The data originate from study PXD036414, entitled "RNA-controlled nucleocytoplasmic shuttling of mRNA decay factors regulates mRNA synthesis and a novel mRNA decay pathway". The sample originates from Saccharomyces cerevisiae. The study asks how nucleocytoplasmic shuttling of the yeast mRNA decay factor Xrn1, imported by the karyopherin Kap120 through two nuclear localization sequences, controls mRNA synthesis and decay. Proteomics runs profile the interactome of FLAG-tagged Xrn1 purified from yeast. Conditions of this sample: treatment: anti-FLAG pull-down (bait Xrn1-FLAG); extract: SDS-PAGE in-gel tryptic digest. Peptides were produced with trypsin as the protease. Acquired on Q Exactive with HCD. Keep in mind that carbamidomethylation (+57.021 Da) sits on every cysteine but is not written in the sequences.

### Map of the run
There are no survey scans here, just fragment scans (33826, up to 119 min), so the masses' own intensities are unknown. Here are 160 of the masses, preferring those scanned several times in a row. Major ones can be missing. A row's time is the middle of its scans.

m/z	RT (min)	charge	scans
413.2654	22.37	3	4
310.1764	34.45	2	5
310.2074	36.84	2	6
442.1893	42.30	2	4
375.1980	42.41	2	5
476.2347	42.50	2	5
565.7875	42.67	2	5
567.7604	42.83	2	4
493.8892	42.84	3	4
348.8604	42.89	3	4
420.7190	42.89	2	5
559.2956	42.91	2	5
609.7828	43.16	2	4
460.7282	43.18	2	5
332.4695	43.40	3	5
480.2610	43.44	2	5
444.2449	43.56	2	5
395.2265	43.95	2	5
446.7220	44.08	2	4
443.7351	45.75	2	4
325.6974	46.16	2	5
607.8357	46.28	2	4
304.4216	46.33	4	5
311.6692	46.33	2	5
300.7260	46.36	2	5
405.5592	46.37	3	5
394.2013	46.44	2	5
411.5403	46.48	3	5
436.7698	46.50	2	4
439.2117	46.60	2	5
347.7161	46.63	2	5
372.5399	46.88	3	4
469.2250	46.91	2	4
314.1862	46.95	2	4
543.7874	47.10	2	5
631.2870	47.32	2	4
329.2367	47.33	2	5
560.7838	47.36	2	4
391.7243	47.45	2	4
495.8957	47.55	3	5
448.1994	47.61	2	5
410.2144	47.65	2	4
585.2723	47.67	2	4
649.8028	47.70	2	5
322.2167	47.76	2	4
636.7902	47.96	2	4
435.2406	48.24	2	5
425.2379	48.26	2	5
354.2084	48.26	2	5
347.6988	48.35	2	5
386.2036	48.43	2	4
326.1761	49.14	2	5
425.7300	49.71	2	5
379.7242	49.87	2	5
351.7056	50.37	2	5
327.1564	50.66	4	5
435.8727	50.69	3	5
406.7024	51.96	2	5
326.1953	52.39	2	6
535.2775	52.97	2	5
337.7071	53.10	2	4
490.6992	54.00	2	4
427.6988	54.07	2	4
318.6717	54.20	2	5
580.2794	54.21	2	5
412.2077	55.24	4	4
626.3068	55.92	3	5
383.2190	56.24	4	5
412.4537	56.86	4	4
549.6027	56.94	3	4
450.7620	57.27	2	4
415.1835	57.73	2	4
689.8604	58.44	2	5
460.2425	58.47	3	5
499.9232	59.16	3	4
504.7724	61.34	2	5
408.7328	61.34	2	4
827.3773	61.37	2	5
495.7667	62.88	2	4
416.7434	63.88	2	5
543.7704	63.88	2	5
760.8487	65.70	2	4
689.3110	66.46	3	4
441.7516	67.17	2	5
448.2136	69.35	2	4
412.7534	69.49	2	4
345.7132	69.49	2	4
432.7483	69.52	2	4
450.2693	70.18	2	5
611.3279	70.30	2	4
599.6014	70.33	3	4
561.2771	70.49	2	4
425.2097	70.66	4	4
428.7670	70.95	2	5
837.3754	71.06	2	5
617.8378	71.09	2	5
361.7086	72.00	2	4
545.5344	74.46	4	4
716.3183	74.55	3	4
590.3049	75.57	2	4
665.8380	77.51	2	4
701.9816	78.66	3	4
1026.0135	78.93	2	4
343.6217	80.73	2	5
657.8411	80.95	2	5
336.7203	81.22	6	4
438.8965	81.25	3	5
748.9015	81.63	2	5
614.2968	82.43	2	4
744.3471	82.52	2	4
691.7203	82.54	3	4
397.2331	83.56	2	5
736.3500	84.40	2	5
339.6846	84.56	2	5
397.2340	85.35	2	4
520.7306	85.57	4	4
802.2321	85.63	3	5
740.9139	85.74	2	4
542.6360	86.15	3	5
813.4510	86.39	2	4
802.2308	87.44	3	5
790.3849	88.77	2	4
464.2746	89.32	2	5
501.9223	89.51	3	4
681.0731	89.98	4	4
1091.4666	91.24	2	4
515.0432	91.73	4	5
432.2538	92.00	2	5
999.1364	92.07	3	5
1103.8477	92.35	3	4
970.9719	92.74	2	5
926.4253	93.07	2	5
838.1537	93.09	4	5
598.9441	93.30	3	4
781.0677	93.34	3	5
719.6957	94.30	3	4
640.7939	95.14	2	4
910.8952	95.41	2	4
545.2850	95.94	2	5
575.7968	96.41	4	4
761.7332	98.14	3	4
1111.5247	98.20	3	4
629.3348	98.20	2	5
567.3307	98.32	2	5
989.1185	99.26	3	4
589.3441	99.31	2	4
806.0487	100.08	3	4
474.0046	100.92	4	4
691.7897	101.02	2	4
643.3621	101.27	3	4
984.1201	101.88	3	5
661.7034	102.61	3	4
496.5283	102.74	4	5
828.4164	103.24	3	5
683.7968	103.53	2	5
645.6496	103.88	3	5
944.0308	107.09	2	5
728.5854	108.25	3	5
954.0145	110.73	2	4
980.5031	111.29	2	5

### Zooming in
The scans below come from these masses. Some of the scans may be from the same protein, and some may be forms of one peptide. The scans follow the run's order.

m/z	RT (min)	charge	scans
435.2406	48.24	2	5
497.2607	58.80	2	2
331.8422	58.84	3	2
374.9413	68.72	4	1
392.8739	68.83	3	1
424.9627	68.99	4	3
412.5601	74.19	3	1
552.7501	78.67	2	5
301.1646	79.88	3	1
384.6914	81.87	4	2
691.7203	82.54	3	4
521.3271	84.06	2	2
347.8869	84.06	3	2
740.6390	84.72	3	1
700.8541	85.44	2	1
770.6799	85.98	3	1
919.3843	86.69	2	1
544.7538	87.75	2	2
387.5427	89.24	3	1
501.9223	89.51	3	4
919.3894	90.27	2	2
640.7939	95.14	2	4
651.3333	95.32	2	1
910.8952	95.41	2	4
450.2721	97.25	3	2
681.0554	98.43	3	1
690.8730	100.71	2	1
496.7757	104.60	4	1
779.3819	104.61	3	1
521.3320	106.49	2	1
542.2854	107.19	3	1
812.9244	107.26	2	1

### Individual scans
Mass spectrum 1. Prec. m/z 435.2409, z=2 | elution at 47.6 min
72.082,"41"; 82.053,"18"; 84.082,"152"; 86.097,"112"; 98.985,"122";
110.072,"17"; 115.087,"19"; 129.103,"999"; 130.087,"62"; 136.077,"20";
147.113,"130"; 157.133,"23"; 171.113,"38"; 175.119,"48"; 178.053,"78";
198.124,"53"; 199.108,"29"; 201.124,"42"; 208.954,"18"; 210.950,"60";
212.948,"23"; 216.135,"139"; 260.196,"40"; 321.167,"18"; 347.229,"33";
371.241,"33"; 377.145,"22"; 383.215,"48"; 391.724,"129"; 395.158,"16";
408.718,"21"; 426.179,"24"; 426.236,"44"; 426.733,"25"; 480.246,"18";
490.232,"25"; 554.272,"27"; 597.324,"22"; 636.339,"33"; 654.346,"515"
Sequence: SKGSYSLK, 0.99
Protein: 5'-3' exoribonuclease 1 (XRN1, P22147)
Assignments:
y1 +K	147.113
y2 +L	260.196
y3 +S	347.229
y5 +SY	597.324
y6 +G	654.346
y7 2+ +K	391.724
b2 +SK	216.135
y1-H2O	129.103
y1-NH3	130.087
y6-H2O	636.339
y7-NH3 2+	383.215
b2-H2O	198.124
b2-NH3	199.108
prec-H2O 2+	426.236
int(SL)	201.124
int(GSYS)	395.158
imm K-NH3	84.082
imm L/I	86.097
imm Y	136.077

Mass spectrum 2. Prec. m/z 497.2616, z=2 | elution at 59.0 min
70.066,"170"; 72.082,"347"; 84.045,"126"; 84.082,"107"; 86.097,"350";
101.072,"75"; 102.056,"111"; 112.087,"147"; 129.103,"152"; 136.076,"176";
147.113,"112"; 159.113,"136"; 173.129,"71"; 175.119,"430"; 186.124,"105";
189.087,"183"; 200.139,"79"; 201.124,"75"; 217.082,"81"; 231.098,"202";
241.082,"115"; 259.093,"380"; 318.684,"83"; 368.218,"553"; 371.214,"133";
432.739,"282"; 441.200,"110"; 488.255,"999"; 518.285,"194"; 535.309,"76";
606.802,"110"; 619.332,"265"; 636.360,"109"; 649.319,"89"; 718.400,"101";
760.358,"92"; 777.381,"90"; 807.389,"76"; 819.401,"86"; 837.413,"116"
Sequence: EEVTFGRR, 0.99
Protein: 5'-3' exoribonuclease 1 (XRN1, P22147)
Assignments:
y1 +R	175.119
y4 +FGR	535.309
y5 +T	636.360
y5 2+	318.684
y6 2+ +V	368.218
y7 2+ +E	432.739
b2 +EE	259.093
b7	819.401
y3-NH3	371.214
y4-NH3	518.285
y5-NH3	619.332
y6-NH3	718.400
b2-H2O	241.082
b4-H2O	441.200
a1	102.056
a2	231.098
prec-H2O 2+	488.255
int(VT-CO)	173.129
int(VT)	201.124
imm V	72.082
imm E-H2O	84.045
imm R-NH3	112.087

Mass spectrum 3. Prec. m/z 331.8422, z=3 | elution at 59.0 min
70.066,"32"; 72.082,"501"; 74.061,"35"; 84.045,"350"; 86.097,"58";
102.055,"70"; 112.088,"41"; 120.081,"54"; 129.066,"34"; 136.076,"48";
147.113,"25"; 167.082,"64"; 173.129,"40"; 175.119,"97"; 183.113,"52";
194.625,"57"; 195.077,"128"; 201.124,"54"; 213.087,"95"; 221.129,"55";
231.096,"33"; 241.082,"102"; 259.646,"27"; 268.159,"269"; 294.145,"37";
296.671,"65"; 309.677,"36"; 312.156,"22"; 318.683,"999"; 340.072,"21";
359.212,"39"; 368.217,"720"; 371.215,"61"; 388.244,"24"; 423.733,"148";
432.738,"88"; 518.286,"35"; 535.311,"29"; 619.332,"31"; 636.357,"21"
Same neutral mass as scan 2, at another charge and at about the same time. Recurring here: that scan's y1, y4, y5, y5 2+, y6 2+ and y7 2+.
Sequence: EEVTFGRR, 0.99
Protein: 5'-3' exoribonuclease 1 (XRN1, P22147)
Assignments:
y1 +R	175.119
y3 +GR	388.244
y3 2+	194.625
y4 +F	535.311
y4 2+	268.159
y5 +T	636.357
y5 2+	318.683
y6 2+ +V	368.217
y7 2+ +E	432.738
y3-NH3	371.215
y4-NH3	518.286
y4-NH3 2+	259.646
y5-NH3	619.332
y5-H2O 2+	309.677
y6-H2O 2+	359.212
y7-H2O 2+	423.733
b2-H2O	241.082
a1	102.055
a2	231.096
int(VT-CO)	173.129
int(VT-H2O)	183.113
int(VT)	201.124
imm V	72.082
imm T	74.061
imm E-H2O	84.045
imm R-NH3	112.088
imm F	120.081

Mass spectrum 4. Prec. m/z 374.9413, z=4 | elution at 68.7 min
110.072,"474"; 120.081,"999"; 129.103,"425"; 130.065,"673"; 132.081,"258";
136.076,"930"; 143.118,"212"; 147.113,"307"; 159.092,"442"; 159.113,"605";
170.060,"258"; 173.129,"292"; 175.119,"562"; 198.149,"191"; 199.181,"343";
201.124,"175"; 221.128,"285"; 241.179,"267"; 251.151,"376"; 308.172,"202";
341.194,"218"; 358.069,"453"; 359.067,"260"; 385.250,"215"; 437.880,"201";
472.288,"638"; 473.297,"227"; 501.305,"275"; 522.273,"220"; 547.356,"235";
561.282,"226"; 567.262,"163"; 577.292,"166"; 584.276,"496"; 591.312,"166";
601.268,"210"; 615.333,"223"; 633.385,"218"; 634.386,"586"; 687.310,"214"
Sequence: LLHTDGYINEHGK, 0.50 or something else, 0.50
Protein: 5'-3' exoribonuclease 1 (XRN1, P22147), if the peptide is right
Assignments:
y1 +K	147.113
y3 +HG	341.194
y5 +NE	584.276
y10 2+	567.262
y1-H2O	129.103
a2	199.181
imm H	110.072
imm Y	136.076

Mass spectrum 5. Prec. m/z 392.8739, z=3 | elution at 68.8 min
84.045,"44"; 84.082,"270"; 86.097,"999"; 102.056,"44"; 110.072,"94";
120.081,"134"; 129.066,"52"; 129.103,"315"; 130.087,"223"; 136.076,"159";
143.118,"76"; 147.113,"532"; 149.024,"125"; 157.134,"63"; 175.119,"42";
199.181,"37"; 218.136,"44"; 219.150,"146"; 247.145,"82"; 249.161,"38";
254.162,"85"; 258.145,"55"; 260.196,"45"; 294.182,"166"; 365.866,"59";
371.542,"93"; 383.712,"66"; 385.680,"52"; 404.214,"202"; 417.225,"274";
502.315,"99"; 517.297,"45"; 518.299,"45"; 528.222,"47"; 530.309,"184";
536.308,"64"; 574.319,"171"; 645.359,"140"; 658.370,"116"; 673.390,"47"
Sequence: M(ox)KDHLEFLK, 0.98
Protein: 5'-3' exoribonuclease 1 (XRN1, P22147)
Assignments:
y1 +K	147.113
y2 +L	260.196
y4 +EF	536.308
b4	528.222
b6 2+ +LE	385.680
y1-H2O	129.103
y1-NH3	130.087
y4-H2O	518.299
prec-CH4SO 3+	371.542
imm E-H2O	84.045
imm K-NH3	84.082
imm L/I	86.097
imm E	102.056
imm H	110.072
imm F	120.081

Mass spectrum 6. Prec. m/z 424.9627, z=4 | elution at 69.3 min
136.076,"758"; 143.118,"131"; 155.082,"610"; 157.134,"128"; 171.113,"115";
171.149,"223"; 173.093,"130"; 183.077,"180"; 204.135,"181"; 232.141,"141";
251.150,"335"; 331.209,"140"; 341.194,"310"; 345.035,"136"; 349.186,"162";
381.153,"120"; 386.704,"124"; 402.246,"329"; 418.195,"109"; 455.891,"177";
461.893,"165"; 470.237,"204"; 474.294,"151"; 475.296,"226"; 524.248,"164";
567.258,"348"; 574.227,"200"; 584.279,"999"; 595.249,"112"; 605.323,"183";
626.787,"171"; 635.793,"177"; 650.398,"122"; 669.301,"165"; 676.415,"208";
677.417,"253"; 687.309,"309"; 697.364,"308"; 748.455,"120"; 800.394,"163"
Sequence: EALLHTDGYINEHGK, 0.99
Protein: 5'-3' exoribonuclease 1 (XRN1, P22147)
Assignments:
y2 +GK	204.135
y3 +H	341.194
y4 +E	470.237
y5 +N	584.279
y6 +I	697.364
y6 2+	349.186
y11 2+	635.793
y12 3+ +L	461.893
y11-H2O 2+	626.787
b2-H2O	183.077
a2	173.093
int(LH)	251.150
int(NEH)	381.153
imm Y	136.076

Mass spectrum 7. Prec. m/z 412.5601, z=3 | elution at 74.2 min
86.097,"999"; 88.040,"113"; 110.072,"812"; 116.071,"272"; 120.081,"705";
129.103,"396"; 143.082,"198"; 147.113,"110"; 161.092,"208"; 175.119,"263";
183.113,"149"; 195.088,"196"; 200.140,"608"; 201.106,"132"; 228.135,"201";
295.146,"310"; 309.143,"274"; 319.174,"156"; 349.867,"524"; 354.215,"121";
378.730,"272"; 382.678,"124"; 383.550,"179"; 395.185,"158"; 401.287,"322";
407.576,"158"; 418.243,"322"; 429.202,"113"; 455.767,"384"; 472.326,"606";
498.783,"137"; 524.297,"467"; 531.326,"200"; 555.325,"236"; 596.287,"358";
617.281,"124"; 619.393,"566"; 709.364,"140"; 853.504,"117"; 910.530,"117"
Sequence: STHGPHFALLR, 0.99
Protein: 5'-3' exoribonuclease 1 (XRN1, P22147)
Assignments:
y1 +R	175.119
y3 +LL	401.287
y4 +A	472.326
y5 +F	619.393
y6 2+ +H	378.730
y7 +P	853.504
y8 +G	910.530
y8 2+	455.767
y9 2+ +H	524.297
y9 3+	349.867
y10 3+ +T	383.550
b6	617.281
b6 2+	309.143
b7 2+ +F	382.678
a2	161.092
int(HG)	195.088
int(HGPH)	429.202
imm L/I	86.097
imm H	110.072
imm F	120.081

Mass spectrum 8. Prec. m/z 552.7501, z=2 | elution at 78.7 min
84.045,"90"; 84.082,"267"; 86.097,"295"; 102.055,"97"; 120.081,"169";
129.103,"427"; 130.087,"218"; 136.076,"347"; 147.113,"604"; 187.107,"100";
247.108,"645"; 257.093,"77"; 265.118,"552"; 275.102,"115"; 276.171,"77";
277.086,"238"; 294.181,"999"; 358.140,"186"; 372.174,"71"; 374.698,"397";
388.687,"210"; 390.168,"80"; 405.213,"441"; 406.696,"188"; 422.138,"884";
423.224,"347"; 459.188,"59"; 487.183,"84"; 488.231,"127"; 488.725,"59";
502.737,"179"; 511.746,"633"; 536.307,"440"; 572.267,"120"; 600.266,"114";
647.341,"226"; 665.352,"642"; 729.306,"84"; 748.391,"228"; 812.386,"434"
Sequence: EYM(ox)ELEFK, 0.99
Protein: 5'-3' exoribonuclease 1 (XRN1, P22147)
Assignments:
y1 +K	147.113
y2 +F	294.181
y3 +E	423.224
y4 +L	536.307
y5 +E	665.352
y6 +M(ox)	812.386
y6 2+	406.696
y7 2+ +Y	488.231
y1-H2O	129.103
y1-NH3	130.087
y2-H2O	276.171
y3-H2O	405.213
y5-H2O	647.341
y6-CH4SO	748.391
y6-CH4SO 2+	374.698
b2-H2O	275.102
b3-H2O	422.138
a1	102.055
a2	265.118
int(M(ox)E)	277.086
int(ELE)	372.174
int(M(ox)EL)	390.168
imm E-H2O	84.045
imm K-NH3	84.082
imm L/I	86.097
imm F	120.081
imm Y	136.076

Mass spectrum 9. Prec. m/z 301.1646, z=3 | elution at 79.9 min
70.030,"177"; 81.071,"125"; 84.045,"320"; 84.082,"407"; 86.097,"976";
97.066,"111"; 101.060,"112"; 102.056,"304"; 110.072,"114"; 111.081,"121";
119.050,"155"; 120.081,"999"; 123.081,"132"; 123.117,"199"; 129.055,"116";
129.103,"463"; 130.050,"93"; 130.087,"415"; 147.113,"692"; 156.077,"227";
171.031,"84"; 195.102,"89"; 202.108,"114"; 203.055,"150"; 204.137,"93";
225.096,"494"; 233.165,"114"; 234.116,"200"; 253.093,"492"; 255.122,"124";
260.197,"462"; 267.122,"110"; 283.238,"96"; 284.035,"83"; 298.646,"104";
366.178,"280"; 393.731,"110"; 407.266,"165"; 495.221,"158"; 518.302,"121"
Against scan 5, the neutral mass is about 275.13 Da lighter. Recurring here: that scan's y1 and y2. Moved by the same mass: scan 5's b4 to 253.093 (b2 here).
Sequence: DHLEFLK, 0.99
Protein: 5'-3' exoribonuclease 1 (XRN1, P22147)
Assignments:
y1 +K	147.113
y2 +L	260.197
y3 +F	407.266
y3 2+	204.137
y6 2+ +HLE	393.731
b2 +DH	253.093
b3 +L	366.178
b4 +E	495.221
y1-H2O	129.103
y1-NH3	130.087
y4-H2O	518.302
a2	225.096
imm E-H2O	84.045
imm K-NH3	84.082
imm L/I	86.097
imm E	102.056
imm H	110.072
imm F	120.081

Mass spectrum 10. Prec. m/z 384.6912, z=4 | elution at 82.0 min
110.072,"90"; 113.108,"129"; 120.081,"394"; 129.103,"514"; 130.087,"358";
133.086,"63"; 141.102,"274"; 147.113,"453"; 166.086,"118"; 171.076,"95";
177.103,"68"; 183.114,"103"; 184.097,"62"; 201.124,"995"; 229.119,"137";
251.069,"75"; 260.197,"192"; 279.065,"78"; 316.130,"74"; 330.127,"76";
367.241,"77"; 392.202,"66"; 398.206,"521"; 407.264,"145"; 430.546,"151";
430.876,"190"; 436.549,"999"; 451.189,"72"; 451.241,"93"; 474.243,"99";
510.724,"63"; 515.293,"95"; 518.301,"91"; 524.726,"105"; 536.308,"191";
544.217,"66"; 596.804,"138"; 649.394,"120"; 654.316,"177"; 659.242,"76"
Compared with scan 9, this peptide measures about 634.26 Da heavier. Recurring here: that scan's y1, y2 and y3.
Sequence: DLDM(diox)KDHLEFLK, 0.90
Protein: 5'-3' exoribonuclease 1 (XRN1, P22147)
Assignments:
y1 +K	147.113
y2 +L	260.197
y3 +F	407.264
y4 +E	536.308
y5 +L	649.394
y7 2+ +DH	451.241
y8 2+ +K	515.293
y9 2+ +M(diox)	596.804
y9 3+	398.206
y10 2+ +D	654.316
y10 3+	436.549
y11 3+ +L	474.243
b2 +DL	229.119
y1-H2O	129.103
y1-NH3	130.087
y4-H2O	518.301
a2	201.124
int(DM(diox)-CO)	251.069
int(DM(diox))	279.065
int(M(diox)KDH)	544.217
imm H	110.072
imm F	120.081

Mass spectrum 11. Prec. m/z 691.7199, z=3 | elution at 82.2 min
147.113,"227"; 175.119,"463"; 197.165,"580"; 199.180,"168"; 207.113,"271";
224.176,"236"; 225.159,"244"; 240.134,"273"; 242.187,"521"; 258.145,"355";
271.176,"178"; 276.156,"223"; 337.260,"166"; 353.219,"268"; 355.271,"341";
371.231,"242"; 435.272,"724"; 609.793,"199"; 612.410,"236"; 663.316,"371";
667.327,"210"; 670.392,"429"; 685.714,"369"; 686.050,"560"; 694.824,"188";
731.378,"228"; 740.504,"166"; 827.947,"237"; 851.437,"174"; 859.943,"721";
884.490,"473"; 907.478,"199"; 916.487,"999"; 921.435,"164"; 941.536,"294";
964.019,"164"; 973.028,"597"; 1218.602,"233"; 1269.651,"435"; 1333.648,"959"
Sequence: KLIGSIKPW(ox)LM(ox)EQLQEK, 0.70 or something else, 0.30
Protein: 5'-3' exoribonuclease 1 (XRN1, P22147), if the peptide is right
Assignments:
y1 +K	147.113
y2 +E	276.156
y7	921.435
y10 +PW(ox)L	1333.648
y10 2+	667.327
y11 2+ +K	731.378
y14 2+ +GSI	859.943
y15 2+ +I	916.487
y16 2+ +L	973.028
b2 +KL	242.187
b3 +I	355.271
b6 +GSI	612.410
b7 +K	740.504
b16 2+	964.019
y2-H2O	258.145
y9-H2O 2+	609.793
y10-CH4SO	1269.651
y14-CH4SO 2+	827.947
y14-NH3 2+	851.437
y15-CH4SO 2+	884.490
y15-H2O 2+	907.478
b2-H2O	224.176
b2-NH3	225.159
b3-H2O	337.260
prec-CH4SO 3+	670.392
prec-H2O 3+	685.714
prec-NH3 3+	686.050
int(LIGS)	371.231

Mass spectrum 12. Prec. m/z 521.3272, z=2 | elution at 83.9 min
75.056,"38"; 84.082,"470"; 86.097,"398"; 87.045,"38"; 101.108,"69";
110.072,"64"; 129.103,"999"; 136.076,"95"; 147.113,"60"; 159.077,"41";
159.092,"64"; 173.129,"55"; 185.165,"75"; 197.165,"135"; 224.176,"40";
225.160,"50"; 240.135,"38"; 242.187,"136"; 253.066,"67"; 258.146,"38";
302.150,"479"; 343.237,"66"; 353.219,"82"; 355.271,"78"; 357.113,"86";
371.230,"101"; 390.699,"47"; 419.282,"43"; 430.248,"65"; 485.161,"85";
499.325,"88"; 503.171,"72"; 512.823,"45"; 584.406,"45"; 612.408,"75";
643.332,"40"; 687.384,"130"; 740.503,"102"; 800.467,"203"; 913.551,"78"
Sequence: KLIGSIKPW, 0.99
Protein: 5'-3' exoribonuclease 1 (XRN1, P22147)
Assignments:
y2 +PW	302.150
y3 +K	430.248
y6 +GSI	687.384
y7 +I	800.467
y8 +L	913.551
b2 +KL	242.187
b3 +I	355.271
b5 +GS	499.325
b6 +I	612.408
b7 +K	740.503
b8 2+ +P	419.282
b2-H2O	224.176
b2-NH3	225.160
a1	101.108
int(IGS-H2O)	240.135
int(IGS)	258.146
int(LIGS)	371.230
imm K-NH3	84.082
imm L/I	86.097
imm W	159.092

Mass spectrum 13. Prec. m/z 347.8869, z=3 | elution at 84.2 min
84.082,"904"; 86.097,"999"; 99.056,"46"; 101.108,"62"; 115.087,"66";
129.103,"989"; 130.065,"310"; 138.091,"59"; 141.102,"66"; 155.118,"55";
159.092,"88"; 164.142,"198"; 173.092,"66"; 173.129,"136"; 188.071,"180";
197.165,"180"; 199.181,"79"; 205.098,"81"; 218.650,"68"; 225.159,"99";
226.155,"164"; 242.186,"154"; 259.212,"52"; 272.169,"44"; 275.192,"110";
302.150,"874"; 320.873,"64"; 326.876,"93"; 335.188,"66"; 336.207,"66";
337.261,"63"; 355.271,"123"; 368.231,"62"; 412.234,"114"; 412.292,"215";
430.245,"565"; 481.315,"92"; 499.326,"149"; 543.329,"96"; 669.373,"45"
Same neutral mass as scan 12, in a different charge state and at about the same time. The peaks in common include scan 12's b2, b3, b5, y2 and y3.
Sequence: KLIGSIKPW, 0.99
Protein: 5'-3' exoribonuclease 1 (XRN1, P22147)
Assignments:
y1 +W	205.098
y2 +P	302.150
y3 +K	430.245
y4 +I	543.329
y4 2+	272.169
b2 +KL	242.186
b3 +I	355.271
b4 +G	412.292
b5 +S	499.326
y3-H2O	412.234
y6-H2O	669.373
y6-H2O 2+	335.188
b2-NH3	225.159
b3-H2O	337.261
b5-H2O	481.315
a1	101.108
int(KP)	226.155
imm K-NH3	84.082
imm L/I	86.097
imm W	159.092

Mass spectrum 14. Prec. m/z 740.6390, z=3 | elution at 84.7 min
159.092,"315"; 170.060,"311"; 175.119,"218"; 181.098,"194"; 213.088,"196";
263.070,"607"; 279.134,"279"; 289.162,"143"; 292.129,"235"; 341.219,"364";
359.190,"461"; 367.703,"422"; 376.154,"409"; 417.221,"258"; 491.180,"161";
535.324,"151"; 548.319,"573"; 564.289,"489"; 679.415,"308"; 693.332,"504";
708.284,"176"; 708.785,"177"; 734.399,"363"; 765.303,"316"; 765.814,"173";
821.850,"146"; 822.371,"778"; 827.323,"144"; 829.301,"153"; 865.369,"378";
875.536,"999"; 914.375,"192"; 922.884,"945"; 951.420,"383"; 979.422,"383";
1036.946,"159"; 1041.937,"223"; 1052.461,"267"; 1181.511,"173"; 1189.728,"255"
Sequence: M(ox)DLDSINPDETEEEFQNR plus a sodium ion in place of a proton (+21.982 Da), site not determined, 0.90
Protein: 5'-3' exoribonuclease 1 (XRN1, P22147)
Assignments:
y1 +R	175.119
y2 +N	289.162
y3 +Q	417.221
y4 +F	564.289
y5 +E	693.332
y6 +E	822.371
y7 +E	951.420
y8 +T	1052.461
y9 +E	1181.511
y11 2+ +PD(na)	708.284
y12 2+ +N	765.303
y13 2+ +I	821.850
y14 2+ +S	865.369
y15 2+ +D	922.884
y16 2+ +L	979.422
y17 2+ +D	1036.946
b2 +M(ox)D	263.070
b3 +L	376.154
b4 +D	491.180
y15-NH3 2+	914.375
y11 2+ iso1	708.785

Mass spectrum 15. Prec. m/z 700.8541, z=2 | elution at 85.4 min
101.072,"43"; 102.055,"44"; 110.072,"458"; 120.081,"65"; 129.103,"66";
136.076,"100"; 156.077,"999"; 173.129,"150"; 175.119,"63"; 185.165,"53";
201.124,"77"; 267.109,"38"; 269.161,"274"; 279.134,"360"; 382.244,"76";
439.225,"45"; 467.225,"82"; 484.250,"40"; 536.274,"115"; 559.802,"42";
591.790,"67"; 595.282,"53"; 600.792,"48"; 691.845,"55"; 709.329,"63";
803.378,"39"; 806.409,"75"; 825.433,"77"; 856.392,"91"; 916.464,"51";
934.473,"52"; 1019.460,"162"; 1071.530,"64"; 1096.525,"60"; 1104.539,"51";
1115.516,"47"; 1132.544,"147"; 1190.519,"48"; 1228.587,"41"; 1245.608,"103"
Sequence: SLEHQNFYLLH, 0.99
Protein: 5'-3' exoribonuclease 1 (XRN1, P22147)
Assignments:
y1 +H	156.077
y2 +L	269.161
y3 +L	382.244
y6 +NFY	806.409
y7 +Q	934.473
y8 +H	1071.530
y8 2+	536.274
y9 2+ +E	600.792
b2 +SL	201.124
b4 +EH	467.225
b5 +Q	595.282
b6 +N	709.329
b7 +F	856.392
b8 +Y	1019.460
b9 +L	1132.544
b10 +L	1245.608
y9-H2O 2+	591.790
b9-NH3	1115.516
b10-NH3	1228.587
a2	173.129
a9	1104.539
prec-H2O 2+	691.845
int(EH)	267.109
imm Q	101.072
imm E	102.055
imm H	110.072
imm F	120.081
imm Y	136.076

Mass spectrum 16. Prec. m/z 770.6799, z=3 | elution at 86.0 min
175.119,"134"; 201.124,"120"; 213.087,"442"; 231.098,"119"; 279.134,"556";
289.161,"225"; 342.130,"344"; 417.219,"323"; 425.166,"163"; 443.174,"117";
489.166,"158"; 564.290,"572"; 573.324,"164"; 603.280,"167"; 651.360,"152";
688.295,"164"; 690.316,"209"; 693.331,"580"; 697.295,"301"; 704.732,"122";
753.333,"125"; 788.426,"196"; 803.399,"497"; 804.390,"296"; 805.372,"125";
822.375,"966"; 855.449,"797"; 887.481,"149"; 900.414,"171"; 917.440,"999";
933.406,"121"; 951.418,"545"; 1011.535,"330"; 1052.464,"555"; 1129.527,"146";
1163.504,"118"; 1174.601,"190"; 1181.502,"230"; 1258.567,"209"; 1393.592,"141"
Relative to scan 14, the neutral mass is about 90.12 Da heavier. Shared peaks include scan 14's y2, y3, y4, y5, y6, y7, y8 and y9.
Sequence: KMDLDSINPDETEEEFQNR, 0.99
Protein: 5'-3' exoribonuclease 1 (XRN1, P22147)
Assignments:
y1 +R	175.119
y2 +N	289.161
y3 +Q	417.219
y4 +F	564.290
y5 +E	693.331
y6 +E	822.375
y7 +E	951.418
y8 +T	1052.464
y9 +E	1181.502
y11 +PD	1393.592
y11 2+	697.295
b5	603.280
b6 +S	690.316
b7 +I	803.399
b8 +N	917.440
b10 +PD	1129.527
b11 +E	1258.567
y7-H2O	933.406
y9-H2O	1163.504
y11-H2O 2+	688.295
b8-NH3	900.414
int(SI)	201.124
int(PD)	213.087
int(ET)	231.098
int(PDE)	342.130

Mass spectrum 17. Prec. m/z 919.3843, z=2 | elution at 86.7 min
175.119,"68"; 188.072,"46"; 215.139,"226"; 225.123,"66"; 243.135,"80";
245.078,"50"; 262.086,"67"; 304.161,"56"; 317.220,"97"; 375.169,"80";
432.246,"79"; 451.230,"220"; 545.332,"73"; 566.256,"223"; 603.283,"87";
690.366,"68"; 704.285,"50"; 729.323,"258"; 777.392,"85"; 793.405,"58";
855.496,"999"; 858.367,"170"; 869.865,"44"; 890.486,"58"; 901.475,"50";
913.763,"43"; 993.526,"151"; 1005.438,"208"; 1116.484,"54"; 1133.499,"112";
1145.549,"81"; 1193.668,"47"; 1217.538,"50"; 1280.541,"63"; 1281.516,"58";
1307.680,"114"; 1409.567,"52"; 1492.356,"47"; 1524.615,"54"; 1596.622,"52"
Sequence: EIADEM(ox)QFEYN(deam)FER, 0.99
Protein: 5'-3' exoribonuclease 1 (XRN1, P22147)
Assignments:
y1 +R	175.119
y2 +E	304.161
y3 +F	451.230
y4 +N(deam)	566.256
y5 +Y	729.323
y6 +E	858.367
y7 +F	1005.438
y8 +Q	1133.499
y9 +M(ox)	1280.541
y10 +E	1409.567
y11 +D	1524.615
b2 +EI	243.135
y8-NH3	1116.484
b2-H2O	225.123
a2	215.139
int(DE)	245.078

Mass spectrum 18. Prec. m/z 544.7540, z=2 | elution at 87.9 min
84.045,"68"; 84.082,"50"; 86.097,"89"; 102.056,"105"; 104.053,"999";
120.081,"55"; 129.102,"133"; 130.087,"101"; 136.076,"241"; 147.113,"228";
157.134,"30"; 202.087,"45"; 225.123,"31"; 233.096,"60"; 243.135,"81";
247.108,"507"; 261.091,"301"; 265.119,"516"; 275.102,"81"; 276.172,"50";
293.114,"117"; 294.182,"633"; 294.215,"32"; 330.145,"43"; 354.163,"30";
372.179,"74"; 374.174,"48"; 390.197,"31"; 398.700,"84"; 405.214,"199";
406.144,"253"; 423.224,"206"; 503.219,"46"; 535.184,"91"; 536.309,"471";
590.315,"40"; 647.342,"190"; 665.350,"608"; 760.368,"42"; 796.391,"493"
Relative to scan 8, the neutral mass is about 15.99 Da lighter. Recurring here: scan 8's y1, y2, y3, y4 and y5. Moved by the same mass, divided by the ion's charge: that scan's y6 to 796.391, y6 2+ to 398.700.
Sequence: EYMELEFK, 0.99
Protein: 5'-3' exoribonuclease 1 (XRN1, P22147)
Assignments:
y1 +K	147.113
y2 +F	294.182
y3 +E	423.224
y4 +L	536.309
y5 +E	665.350
y6 +M	796.391
y6 2+	398.700
b2 +EY	293.114
y1-H2O	129.102
y1-NH3	130.087
y2-H2O	276.172
y3-H2O	405.214
y5-H2O	647.342
b2-H2O	275.102
b3-H2O	406.144
b4-H2O	535.184
a1	102.056
a2	265.119
int(EL-H2O)	225.123
int(ME-CO)	233.096
int(EL)	243.135
int(ME)	261.091
int(ELE)	372.179
int(MEL)	374.174
int(MELE)	503.219
imm E-H2O	84.045
imm K-NH3	84.082
imm L/I	86.097
imm M	104.053
imm F	120.081
imm Y	136.076

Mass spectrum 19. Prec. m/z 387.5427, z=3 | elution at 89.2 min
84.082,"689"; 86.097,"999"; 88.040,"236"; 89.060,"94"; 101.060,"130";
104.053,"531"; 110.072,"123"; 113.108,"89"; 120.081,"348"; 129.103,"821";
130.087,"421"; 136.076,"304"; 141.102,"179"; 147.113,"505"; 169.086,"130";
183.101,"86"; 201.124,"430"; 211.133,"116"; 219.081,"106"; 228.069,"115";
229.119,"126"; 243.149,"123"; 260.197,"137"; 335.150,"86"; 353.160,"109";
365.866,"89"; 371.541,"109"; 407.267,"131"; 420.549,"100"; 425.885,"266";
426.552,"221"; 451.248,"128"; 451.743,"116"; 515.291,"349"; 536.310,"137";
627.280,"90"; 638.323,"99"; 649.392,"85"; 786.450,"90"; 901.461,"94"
Compared with scan 5, the neutral mass is about 15.99 Da lighter. Shared peaks include that scan's y1, y2 and y4.
Sequence: MKDHLEFLK, 0.99
Protein: 5'-3' exoribonuclease 1 (XRN1, P22147)
Assignments:
y1 +K	147.113
y2 +L	260.197
y3 +F	407.267
y4 +E	536.310
y5 +L	649.392
y6 +H	786.450
y7 2+ +D	451.248
y8 2+ +K	515.291
y1-H2O	129.103
y1-NH3	130.087
imm K-NH3	84.082
imm L/I	86.097
imm D	88.040
imm M	104.053
imm H	110.072
imm F	120.081

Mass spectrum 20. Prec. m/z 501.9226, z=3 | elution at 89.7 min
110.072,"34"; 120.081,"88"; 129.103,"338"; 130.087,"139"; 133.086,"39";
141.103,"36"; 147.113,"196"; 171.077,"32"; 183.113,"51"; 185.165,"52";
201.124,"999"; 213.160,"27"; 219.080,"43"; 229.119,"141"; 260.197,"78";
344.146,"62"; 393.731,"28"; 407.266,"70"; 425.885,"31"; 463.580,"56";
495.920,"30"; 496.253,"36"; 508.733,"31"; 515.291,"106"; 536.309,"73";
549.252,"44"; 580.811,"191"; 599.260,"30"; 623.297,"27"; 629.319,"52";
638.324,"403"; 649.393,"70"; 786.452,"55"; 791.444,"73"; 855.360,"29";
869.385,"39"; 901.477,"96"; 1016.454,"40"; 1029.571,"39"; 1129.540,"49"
Against scan 10, this peptide measures about 31.99 Da lighter. Shared peaks include that scan's b2, y1, y2, y3, y4, y5 and y8 2+. Shifted by that mass, divided by the ion's charge: that scan's y9 2+ to 580.811, y10 2+ to 638.324, y10 3+ to 425.885, y11 3+ to 463.580.
Sequence: DLDMKDHLEFLK, 0.99
Protein: 5'-3' exoribonuclease 1 (XRN1, P22147)
Assignments:
y1 +K	147.113
y2 +L	260.197
y3 +F	407.266
y4 +E	536.309
y5 +L	649.393
y6 +H	786.452
y6 2+	393.731
y7 +D	901.477
y8 +K	1029.571
y8 2+	515.291
y9 2+ +M	580.811
y10 2+ +D	638.324
y10 3+	425.885
y11 3+ +L	463.580
b2 +DL	229.119
b3 +D	344.146
b7	855.360
b9 2+ +LE	549.252
y1-H2O	129.103
y1-NH3	130.087
y10-H2O 2+	629.319
a2	201.124
prec-H2O 3+	495.920
imm H	110.072
imm F	120.081
prec-H2O 3+ iso1	496.253

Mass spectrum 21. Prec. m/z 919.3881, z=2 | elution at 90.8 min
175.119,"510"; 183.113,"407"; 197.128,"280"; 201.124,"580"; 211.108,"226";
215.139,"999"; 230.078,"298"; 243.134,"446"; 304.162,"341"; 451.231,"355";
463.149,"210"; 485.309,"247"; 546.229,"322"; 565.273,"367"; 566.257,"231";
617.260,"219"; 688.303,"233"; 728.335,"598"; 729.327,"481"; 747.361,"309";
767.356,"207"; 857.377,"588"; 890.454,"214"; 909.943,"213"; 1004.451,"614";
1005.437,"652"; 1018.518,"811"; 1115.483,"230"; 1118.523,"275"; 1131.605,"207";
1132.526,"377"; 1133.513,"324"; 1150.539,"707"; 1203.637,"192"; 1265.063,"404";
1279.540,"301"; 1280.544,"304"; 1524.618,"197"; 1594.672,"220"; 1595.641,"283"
Sequence: EIADEM(ox)QFEYNFER selected as M+1, 0.80 or something else, 0.20
Protein: 5'-3' exoribonuclease 1 (XRN1, P22147), if the peptide is right
Assignments:
y1 +R	175.119
y2 +E	304.162
y3 +F	451.231
y4 +N	565.273
y5 +Y	728.335
y6 +E	857.377
y7 +F	1004.451
y9 +M(ox)Q	1279.540
b2 +EI	243.134
y8-NH3	1115.483
a2	215.139
int(ADEM(ox))	463.149
y9 iso1	1280.544

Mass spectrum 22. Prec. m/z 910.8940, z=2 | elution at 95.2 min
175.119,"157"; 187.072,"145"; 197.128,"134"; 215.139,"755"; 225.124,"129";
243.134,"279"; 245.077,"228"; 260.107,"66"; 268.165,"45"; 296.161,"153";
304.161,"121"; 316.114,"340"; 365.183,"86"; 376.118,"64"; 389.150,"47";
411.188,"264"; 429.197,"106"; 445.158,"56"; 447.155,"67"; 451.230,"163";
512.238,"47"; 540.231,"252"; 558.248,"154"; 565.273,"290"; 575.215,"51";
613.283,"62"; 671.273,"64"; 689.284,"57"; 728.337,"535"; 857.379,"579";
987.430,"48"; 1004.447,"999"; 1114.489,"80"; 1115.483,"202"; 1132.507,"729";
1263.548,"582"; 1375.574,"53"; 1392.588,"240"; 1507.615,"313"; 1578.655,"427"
Compared with scan 17, the neutral mass is about 16.98 Da lighter. Shared peaks include that scan's b2, y1, y2 and y3. Shifted by that mass: scan 17's y9 to 1263.548, y10 to 1392.588, y11 to 1507.615.
Sequence: EIADEMQFEYNFER, 0.99
Protein: 5'-3' exoribonuclease 1 (XRN1, P22147)
Assignments:
y1 +R	175.119
y2 +E	304.161
y3 +F	451.230
y4 +N	565.273
y5 +Y	728.337
y6 +E	857.379
y7 +F	1004.447
y8 +Q	1132.507
y9 +M	1263.548
y10 +E	1392.588
y11 +D	1507.615
y12 +A	1578.655
b2 +EI	243.134
b4 +AD	429.197
b6 +EM	689.284
y7-NH3	987.430
y8-H2O	1114.489
y8-NH3	1115.483
y10-NH3	1375.574
b2-H2O	225.124
b3-H2O	296.161
b4-H2O	411.188
b5-H2O	540.231
b6-H2O	671.273
a2	215.139
int(AD)	187.072
int(DE)	245.077
int(MQ)	260.107
int(ADE)	316.114
int(DEM)	376.118
int(EMQ)	389.150
int(ADEM)	447.155

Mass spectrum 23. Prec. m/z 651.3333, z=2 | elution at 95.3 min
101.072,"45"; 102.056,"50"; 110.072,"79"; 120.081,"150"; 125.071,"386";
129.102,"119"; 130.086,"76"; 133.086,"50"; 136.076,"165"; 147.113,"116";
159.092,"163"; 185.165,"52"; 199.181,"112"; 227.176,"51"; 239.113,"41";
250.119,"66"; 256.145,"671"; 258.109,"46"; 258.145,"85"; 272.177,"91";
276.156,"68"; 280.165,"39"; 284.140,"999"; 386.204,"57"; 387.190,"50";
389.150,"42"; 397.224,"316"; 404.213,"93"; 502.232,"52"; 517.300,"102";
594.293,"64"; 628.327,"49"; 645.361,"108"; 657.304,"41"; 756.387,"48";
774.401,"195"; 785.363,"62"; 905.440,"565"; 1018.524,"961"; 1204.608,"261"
Sequence: PWLMEQLQEK, 0.99
Protein: 5'-3' exoribonuclease 1 (XRN1, P22147)
Assignments:
y1 +K	147.113
y2 +E	276.156
y3 +Q	404.213
y4 +L	517.300
y5 +Q	645.361
y6 +E	774.401
y7 +M	905.440
y8 +L	1018.524
y9 +W	1204.608
b2 +PW	284.140
b3 +L	397.224
b5 +ME	657.304
b6 +Q	785.363
y1-H2O	129.102
y1-NH3	130.086
y2-H2O	258.145
y3-H2O	386.204
y3-NH3	387.190
y5-NH3	628.327
y6-H2O	756.387
y9-NH3 2+	594.293
a2	256.145
int(EQ)	258.109
int(MEQ)	389.150
int(LMEQ)	502.232
imm Q	101.072
imm E	102.056
imm W	159.092

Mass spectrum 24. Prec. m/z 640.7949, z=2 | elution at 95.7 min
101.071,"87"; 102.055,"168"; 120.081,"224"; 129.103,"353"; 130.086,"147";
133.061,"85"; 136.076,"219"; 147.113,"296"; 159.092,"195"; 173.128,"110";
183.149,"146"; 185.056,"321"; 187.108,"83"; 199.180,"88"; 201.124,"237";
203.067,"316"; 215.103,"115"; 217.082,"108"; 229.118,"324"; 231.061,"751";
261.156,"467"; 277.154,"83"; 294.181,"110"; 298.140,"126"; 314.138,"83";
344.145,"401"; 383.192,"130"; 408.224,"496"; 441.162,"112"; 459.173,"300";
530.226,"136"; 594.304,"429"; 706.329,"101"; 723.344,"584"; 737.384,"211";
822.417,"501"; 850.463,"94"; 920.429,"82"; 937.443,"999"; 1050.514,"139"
Sequence: DDIDVEWFNK, 0.99
Protein: 5'-3' exoribonuclease 1 (XRN1, P22147)
Assignments:
y1 +K	147.113
y2 +N	261.156
y3 +F	408.224
y4 +W	594.304
y5 +E	723.344
y6 +V	822.417
y7 +D	937.443
b2 +DD	231.061
b3 +I	344.145
b4 +D	459.173
y1-H2O	129.103
y1-NH3	130.086
b4-H2O	441.162
a2	203.067
int(DV-CO)	187.108
int(DI-CO)	201.124
int(DV)	215.103
int(DI)	229.118
int(DVEW)	530.226
imm E	102.055
imm F	120.081
imm W	159.092

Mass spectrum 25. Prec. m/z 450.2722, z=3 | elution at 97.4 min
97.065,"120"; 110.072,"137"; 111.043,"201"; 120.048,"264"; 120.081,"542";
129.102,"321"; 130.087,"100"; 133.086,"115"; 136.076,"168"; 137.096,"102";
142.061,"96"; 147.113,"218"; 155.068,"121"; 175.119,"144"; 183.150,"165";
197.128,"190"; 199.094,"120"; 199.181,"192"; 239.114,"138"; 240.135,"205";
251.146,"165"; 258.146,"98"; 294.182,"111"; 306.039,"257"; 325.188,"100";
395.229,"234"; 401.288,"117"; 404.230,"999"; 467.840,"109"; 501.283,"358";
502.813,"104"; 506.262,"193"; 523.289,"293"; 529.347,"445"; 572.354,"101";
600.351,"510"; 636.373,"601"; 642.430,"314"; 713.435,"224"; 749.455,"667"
Sequence: KGAFPVLLQTFK, 0.99
Protein: 5'-3' exoribonuclease 1 (XRN1, P22147)
Assignments:
y1 +K	147.113
y2 +F	294.182
y3 +T	395.229
y4 +Q	523.289
y5 +L	636.373
y6 +L	749.455
b4	404.230
b5 +P	501.283
b5 2+	251.146
b6 +V	600.351
b7 +L	713.435
y1-H2O	129.102
y1-NH3	130.087
y4-NH3	506.262
b3-NH3	240.135
a6	572.354
int(PV)	197.128
imm F	120.081

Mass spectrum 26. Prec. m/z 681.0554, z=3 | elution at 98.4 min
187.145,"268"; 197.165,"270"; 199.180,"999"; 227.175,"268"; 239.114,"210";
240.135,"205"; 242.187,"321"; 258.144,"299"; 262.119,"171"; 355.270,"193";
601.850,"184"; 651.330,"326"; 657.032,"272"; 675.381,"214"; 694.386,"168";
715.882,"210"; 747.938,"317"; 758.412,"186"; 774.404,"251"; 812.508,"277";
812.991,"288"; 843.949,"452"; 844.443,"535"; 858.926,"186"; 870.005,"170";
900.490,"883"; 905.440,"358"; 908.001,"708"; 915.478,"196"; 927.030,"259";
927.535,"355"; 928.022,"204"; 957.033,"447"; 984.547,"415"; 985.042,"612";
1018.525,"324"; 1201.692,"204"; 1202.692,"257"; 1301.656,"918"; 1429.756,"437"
Relative to scan 23, the neutral mass is about 739.49 Da heavier. The peaks in common include scan 23's y6, y7 and y8.
Sequence: KLIGSIKPWLMEQLQEK, 0.99
Protein: 5'-3' exoribonuclease 1 (XRN1, P22147)
Assignments:
y6	774.404
y7 +M	905.440
y8 +L	1018.525
y10 +PW	1301.656
y10 2+	651.330
y11 +K	1429.756
y14 2+ +GSI	843.949
y15 2+ +I	900.490
y16 2+ +L	957.033
b2 +KL	242.187
b3 +I	355.270
y2-H2O	258.144
prec-NH3 3+	675.381
y14 2+ iso1	844.443

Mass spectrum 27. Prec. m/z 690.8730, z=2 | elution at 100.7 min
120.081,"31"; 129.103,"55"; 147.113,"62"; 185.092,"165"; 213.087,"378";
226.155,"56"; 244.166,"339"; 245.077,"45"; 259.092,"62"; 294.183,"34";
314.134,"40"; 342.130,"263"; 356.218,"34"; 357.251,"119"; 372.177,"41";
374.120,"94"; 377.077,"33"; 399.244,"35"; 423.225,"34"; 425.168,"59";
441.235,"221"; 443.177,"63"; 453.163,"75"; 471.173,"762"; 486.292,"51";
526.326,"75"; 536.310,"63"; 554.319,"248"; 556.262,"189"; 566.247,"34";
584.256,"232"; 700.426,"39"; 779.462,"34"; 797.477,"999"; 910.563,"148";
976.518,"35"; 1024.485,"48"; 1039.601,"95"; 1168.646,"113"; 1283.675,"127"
Sequence: PDEEIPTLELPK, 0.90
Protein: 5'-3' exoribonuclease 1 (XRN1, P22147)
Assignments:
y1 +K	147.113
y2 +P	244.166
y3 +L	357.251
y4 +E	486.292
y6 +TL	700.426
y7 +P	797.477
y7 2+	399.244
y8 +I	910.563
y9 +E	1039.601
y10 +E	1168.646
y11 +D	1283.675
b2 +PD	213.087
b3 +E	342.130
b4 +E	471.173
b5 +I	584.256
b9	1024.485
y1-H2O	129.103
y2-H2O	226.155
y7-H2O	779.462
b4-H2O	453.163
b5-H2O	566.247
a2	185.092
a3	314.134
a4	443.177
a5	556.262
int(DE)	245.077
int(EE)	259.092
int(LEL)	356.218
int(EEI)	372.177
int(DEE)	374.120
int(EIPT)	441.235
int(PTLEL)	554.319

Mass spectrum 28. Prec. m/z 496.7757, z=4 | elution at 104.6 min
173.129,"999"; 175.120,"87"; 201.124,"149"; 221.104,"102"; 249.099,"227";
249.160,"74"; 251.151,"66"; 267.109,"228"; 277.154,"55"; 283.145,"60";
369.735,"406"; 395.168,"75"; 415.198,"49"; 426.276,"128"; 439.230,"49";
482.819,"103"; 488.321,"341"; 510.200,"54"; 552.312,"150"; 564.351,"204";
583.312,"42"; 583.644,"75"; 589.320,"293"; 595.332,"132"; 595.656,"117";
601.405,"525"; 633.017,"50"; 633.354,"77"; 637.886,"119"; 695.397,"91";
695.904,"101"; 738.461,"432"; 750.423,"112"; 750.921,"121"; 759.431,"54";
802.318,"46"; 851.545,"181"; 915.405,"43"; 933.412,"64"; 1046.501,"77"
Sequence: SLEHQN(deam)FYLLHLSLLR, 0.55 or SLEHQNFYLLHLSLLR selected as M+1, 0.25 or SLEHQ(deam)NFYLLHLSLLR, 0.05
Protein: 5'-3' exoribonuclease 1 (XRN1, P22147)
Assignments (first sequence):
y1 +R	175.120
y4 +SLL	488.321
y5 +L	601.405
y6 +H	738.461
y6 2+	369.735
y7 +L	851.545
y7 2+	426.276
y8 2+ +L	482.819
y9 2+ +Y	564.351
y10 2+ +F	637.886
y11 2+ +N(deam)	695.397
y12 2+ +Q	759.431
y13 3+ +H	552.312
y15 3+ +LE	633.017
b2 +SL	201.124
y12-H2O 2+	750.423
y12-NH3 2+	750.921
a2	173.129
int(EH-H2O)	249.099
int(YL-CO)	249.160
int(LH)	251.151
int(EH)	267.109
int(YL)	277.154
int(EHQ)	395.168
y15 3+ iso1	633.354
y11 2+ iso1	695.904

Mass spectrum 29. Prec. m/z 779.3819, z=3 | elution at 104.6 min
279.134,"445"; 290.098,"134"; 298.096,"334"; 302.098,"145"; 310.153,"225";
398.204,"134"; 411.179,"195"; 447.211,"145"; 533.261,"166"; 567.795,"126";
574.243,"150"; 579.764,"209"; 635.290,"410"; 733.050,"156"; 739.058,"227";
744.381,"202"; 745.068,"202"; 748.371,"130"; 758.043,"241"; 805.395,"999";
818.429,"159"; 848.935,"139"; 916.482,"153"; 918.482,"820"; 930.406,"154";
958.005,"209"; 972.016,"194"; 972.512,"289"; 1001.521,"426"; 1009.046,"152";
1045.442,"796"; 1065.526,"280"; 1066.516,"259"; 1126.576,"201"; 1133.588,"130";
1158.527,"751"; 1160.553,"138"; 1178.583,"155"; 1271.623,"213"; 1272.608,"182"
Sequence: HCIYGLDADLIM(ox)LGLSTHGPH, 0.99
Protein: 5'-3' exoribonuclease 1 (XRN1, P22147)
Assignments:
y3 +GPH	310.153
y4 +H	447.211
y6 +ST	635.290
y7 +L	748.371
y8 +G	805.395
y9 +L	918.482
y10 +M(ox)	1065.526
y10 2+	533.261
y11 +I	1178.583
b2 +HC	298.096
b3 +I	411.179
b4 +Y	574.243
b8	930.406
b9 +D	1045.442
b10 +L	1158.527
b10 2+	579.764
b11 +I	1271.623
y10-CH4SO	1001.521
prec-CH4SO 3+	758.043
int(DAD)	302.098

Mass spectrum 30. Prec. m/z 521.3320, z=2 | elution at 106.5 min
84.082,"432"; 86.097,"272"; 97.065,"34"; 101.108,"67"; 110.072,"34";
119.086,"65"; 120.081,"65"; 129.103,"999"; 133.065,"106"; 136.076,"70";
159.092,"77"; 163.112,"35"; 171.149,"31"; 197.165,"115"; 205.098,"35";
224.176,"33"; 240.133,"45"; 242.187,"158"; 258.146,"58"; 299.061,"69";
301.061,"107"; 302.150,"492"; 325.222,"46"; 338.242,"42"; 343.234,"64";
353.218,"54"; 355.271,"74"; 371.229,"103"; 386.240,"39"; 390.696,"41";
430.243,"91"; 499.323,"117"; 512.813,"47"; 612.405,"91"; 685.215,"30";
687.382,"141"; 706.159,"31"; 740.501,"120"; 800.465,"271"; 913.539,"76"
The same precursor as scan 12, but 23 min later. The peaks in common include scan 12's b5, b6, b7, y2, y3, y6, y7 and y8.
Sequence: KLIGSIKPW, 0.90
Protein: 5'-3' exoribonuclease 1 (XRN1, P22147)
Assignments:
y1 +W	205.098
y2 +P	302.150
y3 +K	430.243
y6 +GSI	687.382
y7 +I	800.465
y8 +L	913.539
b2 +KL	242.187
b3 +I	355.271
b5 +GS	499.323
b6 +I	612.405
b7 +K	740.501
b2-H2O	224.176
b3-NH3	338.242
a1	101.108
prec-NH3 2+	512.813
int(IGS-H2O)	240.133
int(IGS)	258.146
int(LIGS)	371.229
int(GSIK)	386.240
imm K-NH3	84.082
imm L/I	86.097
imm W	159.092

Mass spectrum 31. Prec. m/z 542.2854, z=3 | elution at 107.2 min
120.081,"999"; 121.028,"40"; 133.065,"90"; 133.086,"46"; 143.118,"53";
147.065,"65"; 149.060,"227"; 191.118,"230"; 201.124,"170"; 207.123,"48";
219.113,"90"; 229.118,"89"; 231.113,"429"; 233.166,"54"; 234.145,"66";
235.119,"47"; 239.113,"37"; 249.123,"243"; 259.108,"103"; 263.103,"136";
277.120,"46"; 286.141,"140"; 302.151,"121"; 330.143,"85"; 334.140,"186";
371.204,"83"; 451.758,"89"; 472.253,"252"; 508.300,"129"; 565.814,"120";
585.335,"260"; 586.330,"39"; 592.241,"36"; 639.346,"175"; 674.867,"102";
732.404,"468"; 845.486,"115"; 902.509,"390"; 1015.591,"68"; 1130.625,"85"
Sequence: EFAFDLGLFITHSK, 0.99
Protein: 5'-3' exoribonuclease 1 (XRN1, P22147)
Assignments:
y2 +SK	234.145
y3 +H	371.204
y4 +T	472.253
y5 +I	585.335
y6 +F	732.404
y7 +L	845.486
y8 +G	902.509
y8 2+	451.758
y9 +L	1015.591
y9 2+	508.300
y10 +D	1130.625
y10 2+	565.814
y11 2+ +F	639.346
y12 2+ +A	674.867
b2 +EF	277.120
b2-H2O	259.108
b3-H2O	330.143
b5-H2O	592.241
a2	249.123
int(FA-CO)	191.118
int(DL-CO)	201.124
int(FA)	219.113
int(DL)	229.118
int(TH)	239.113
int(FD)	263.103
int(DLG)	286.141
int(AFD)	334.140
imm F	120.081

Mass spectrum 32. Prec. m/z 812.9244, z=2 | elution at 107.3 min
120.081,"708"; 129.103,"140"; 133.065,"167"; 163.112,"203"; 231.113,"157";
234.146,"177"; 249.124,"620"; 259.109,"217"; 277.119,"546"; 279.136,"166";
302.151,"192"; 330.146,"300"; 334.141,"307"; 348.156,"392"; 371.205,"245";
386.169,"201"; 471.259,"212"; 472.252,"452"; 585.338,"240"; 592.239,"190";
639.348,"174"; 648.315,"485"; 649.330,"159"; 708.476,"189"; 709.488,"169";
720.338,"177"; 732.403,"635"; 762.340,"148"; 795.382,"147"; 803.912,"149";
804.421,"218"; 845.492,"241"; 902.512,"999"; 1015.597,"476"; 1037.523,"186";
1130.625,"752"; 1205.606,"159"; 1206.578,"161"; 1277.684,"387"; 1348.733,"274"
The same neutral mass as scan 31, at another charge and at about the same time. The peaks in common include that scan's y4, y5, y6, y7, y8, y9, y10 and y11 2+.
Sequence: EFAFDLGLFITHSK, 0.99
Protein: 5'-3' exoribonuclease 1 (XRN1, P22147)
Assignments:
y2 +SK	234.146
y3 +H	371.205
y4 +T	472.252
y5 +I	585.338
y6 +F	732.403
y7 +L	845.492
y8 +G	902.512
y9 +L	1015.597
y10 +D	1130.625
y11 +F	1277.684
y11 2+	639.348
y12 +A	1348.733
b2 +EF	277.119
b3 +A	348.156
y1-H2O	129.103
b2-H2O	259.109
b3-H2O	330.146
b5-H2O	592.239
a2	249.124
prec-H2O 2+	803.912
int(AFD)	334.141
imm F	120.081

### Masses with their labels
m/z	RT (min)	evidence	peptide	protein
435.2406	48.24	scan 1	SKGSYSLK	XRN1
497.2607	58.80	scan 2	EEVTFGRR	XRN1
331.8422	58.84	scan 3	EEVTFGRR	XRN1
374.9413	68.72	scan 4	LLHTDGYINEHGK (uncertain)	XRN1, if the peptide is right
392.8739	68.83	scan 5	M(ox)KDHLEFLK	XRN1
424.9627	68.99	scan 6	EALLHTDGYINEHGK	XRN1
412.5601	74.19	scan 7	STHGPHFALLR	XRN1
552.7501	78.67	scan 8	EYM(ox)ELEFK	XRN1
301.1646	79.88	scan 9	DHLEFLK	XRN1
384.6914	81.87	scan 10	DLDM(diox)KDHLEFLK	XRN1
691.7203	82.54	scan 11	KLIGSIKPW(ox)LM(ox)EQLQEK (uncertain)	XRN1, if the peptide is right
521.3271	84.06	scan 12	KLIGSIKPW	XRN1
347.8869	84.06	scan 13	KLIGSIKPW	XRN1
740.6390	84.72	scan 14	M(ox)DLDSINPDETEEEFQNR with a sodium ion in place of a proton (+21.982 Da); the site is not settled	XRN1
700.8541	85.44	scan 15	SLEHQNFYLLH	XRN1
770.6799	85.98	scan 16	KMDLDSINPDETEEEFQNR	XRN1
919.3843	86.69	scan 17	EIADEM(ox)QFEYN(deam)FER	XRN1
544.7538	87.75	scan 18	EYMELEFK	XRN1
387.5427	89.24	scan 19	MKDHLEFLK	XRN1
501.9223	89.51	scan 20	DLDMKDHLEFLK	XRN1
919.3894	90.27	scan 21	EIADEM(ox)QFEYNFER selected as M+1 (uncertain)	XRN1, if the peptide is right
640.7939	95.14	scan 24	DDIDVEWFNK	XRN1
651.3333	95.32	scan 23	PWLMEQLQEK	XRN1
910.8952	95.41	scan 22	EIADEMQFEYNFER	XRN1
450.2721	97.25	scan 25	KGAFPVLLQTFK	XRN1
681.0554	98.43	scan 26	KLIGSIKPWLMEQLQEK	XRN1
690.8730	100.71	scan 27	PDEEIPTLELPK	XRN1
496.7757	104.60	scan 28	SLEHQN(deam)FYLLHLSLLR (modification uncertain)	XRN1
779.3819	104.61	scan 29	HCIYGLDADLIM(ox)LGLSTHGPH	XRN1
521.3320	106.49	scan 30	KLIGSIKPW	XRN1
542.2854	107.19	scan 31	EFAFDLGLFITHSK	XRN1
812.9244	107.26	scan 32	EFAFDLGLFITHSK	XRN1

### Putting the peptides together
- Scans 1, 2, 3, 5, 6, 7, 8, 9, 10, 12, 13, 14, 15, 16, 17, 18, 19, 20, 22, 23, 24, 25, 26, 27, 28, 29, 30, 31 and 32: 21 peptides of 5'-3' exoribonuclease 1 (XRN1, P22147). These scans cover residues 200-233, 239-276, 303-329, 353-362, 389-405 and 411-474 of its 1528 residues. Scans 4, 11 and 21 may belong here too.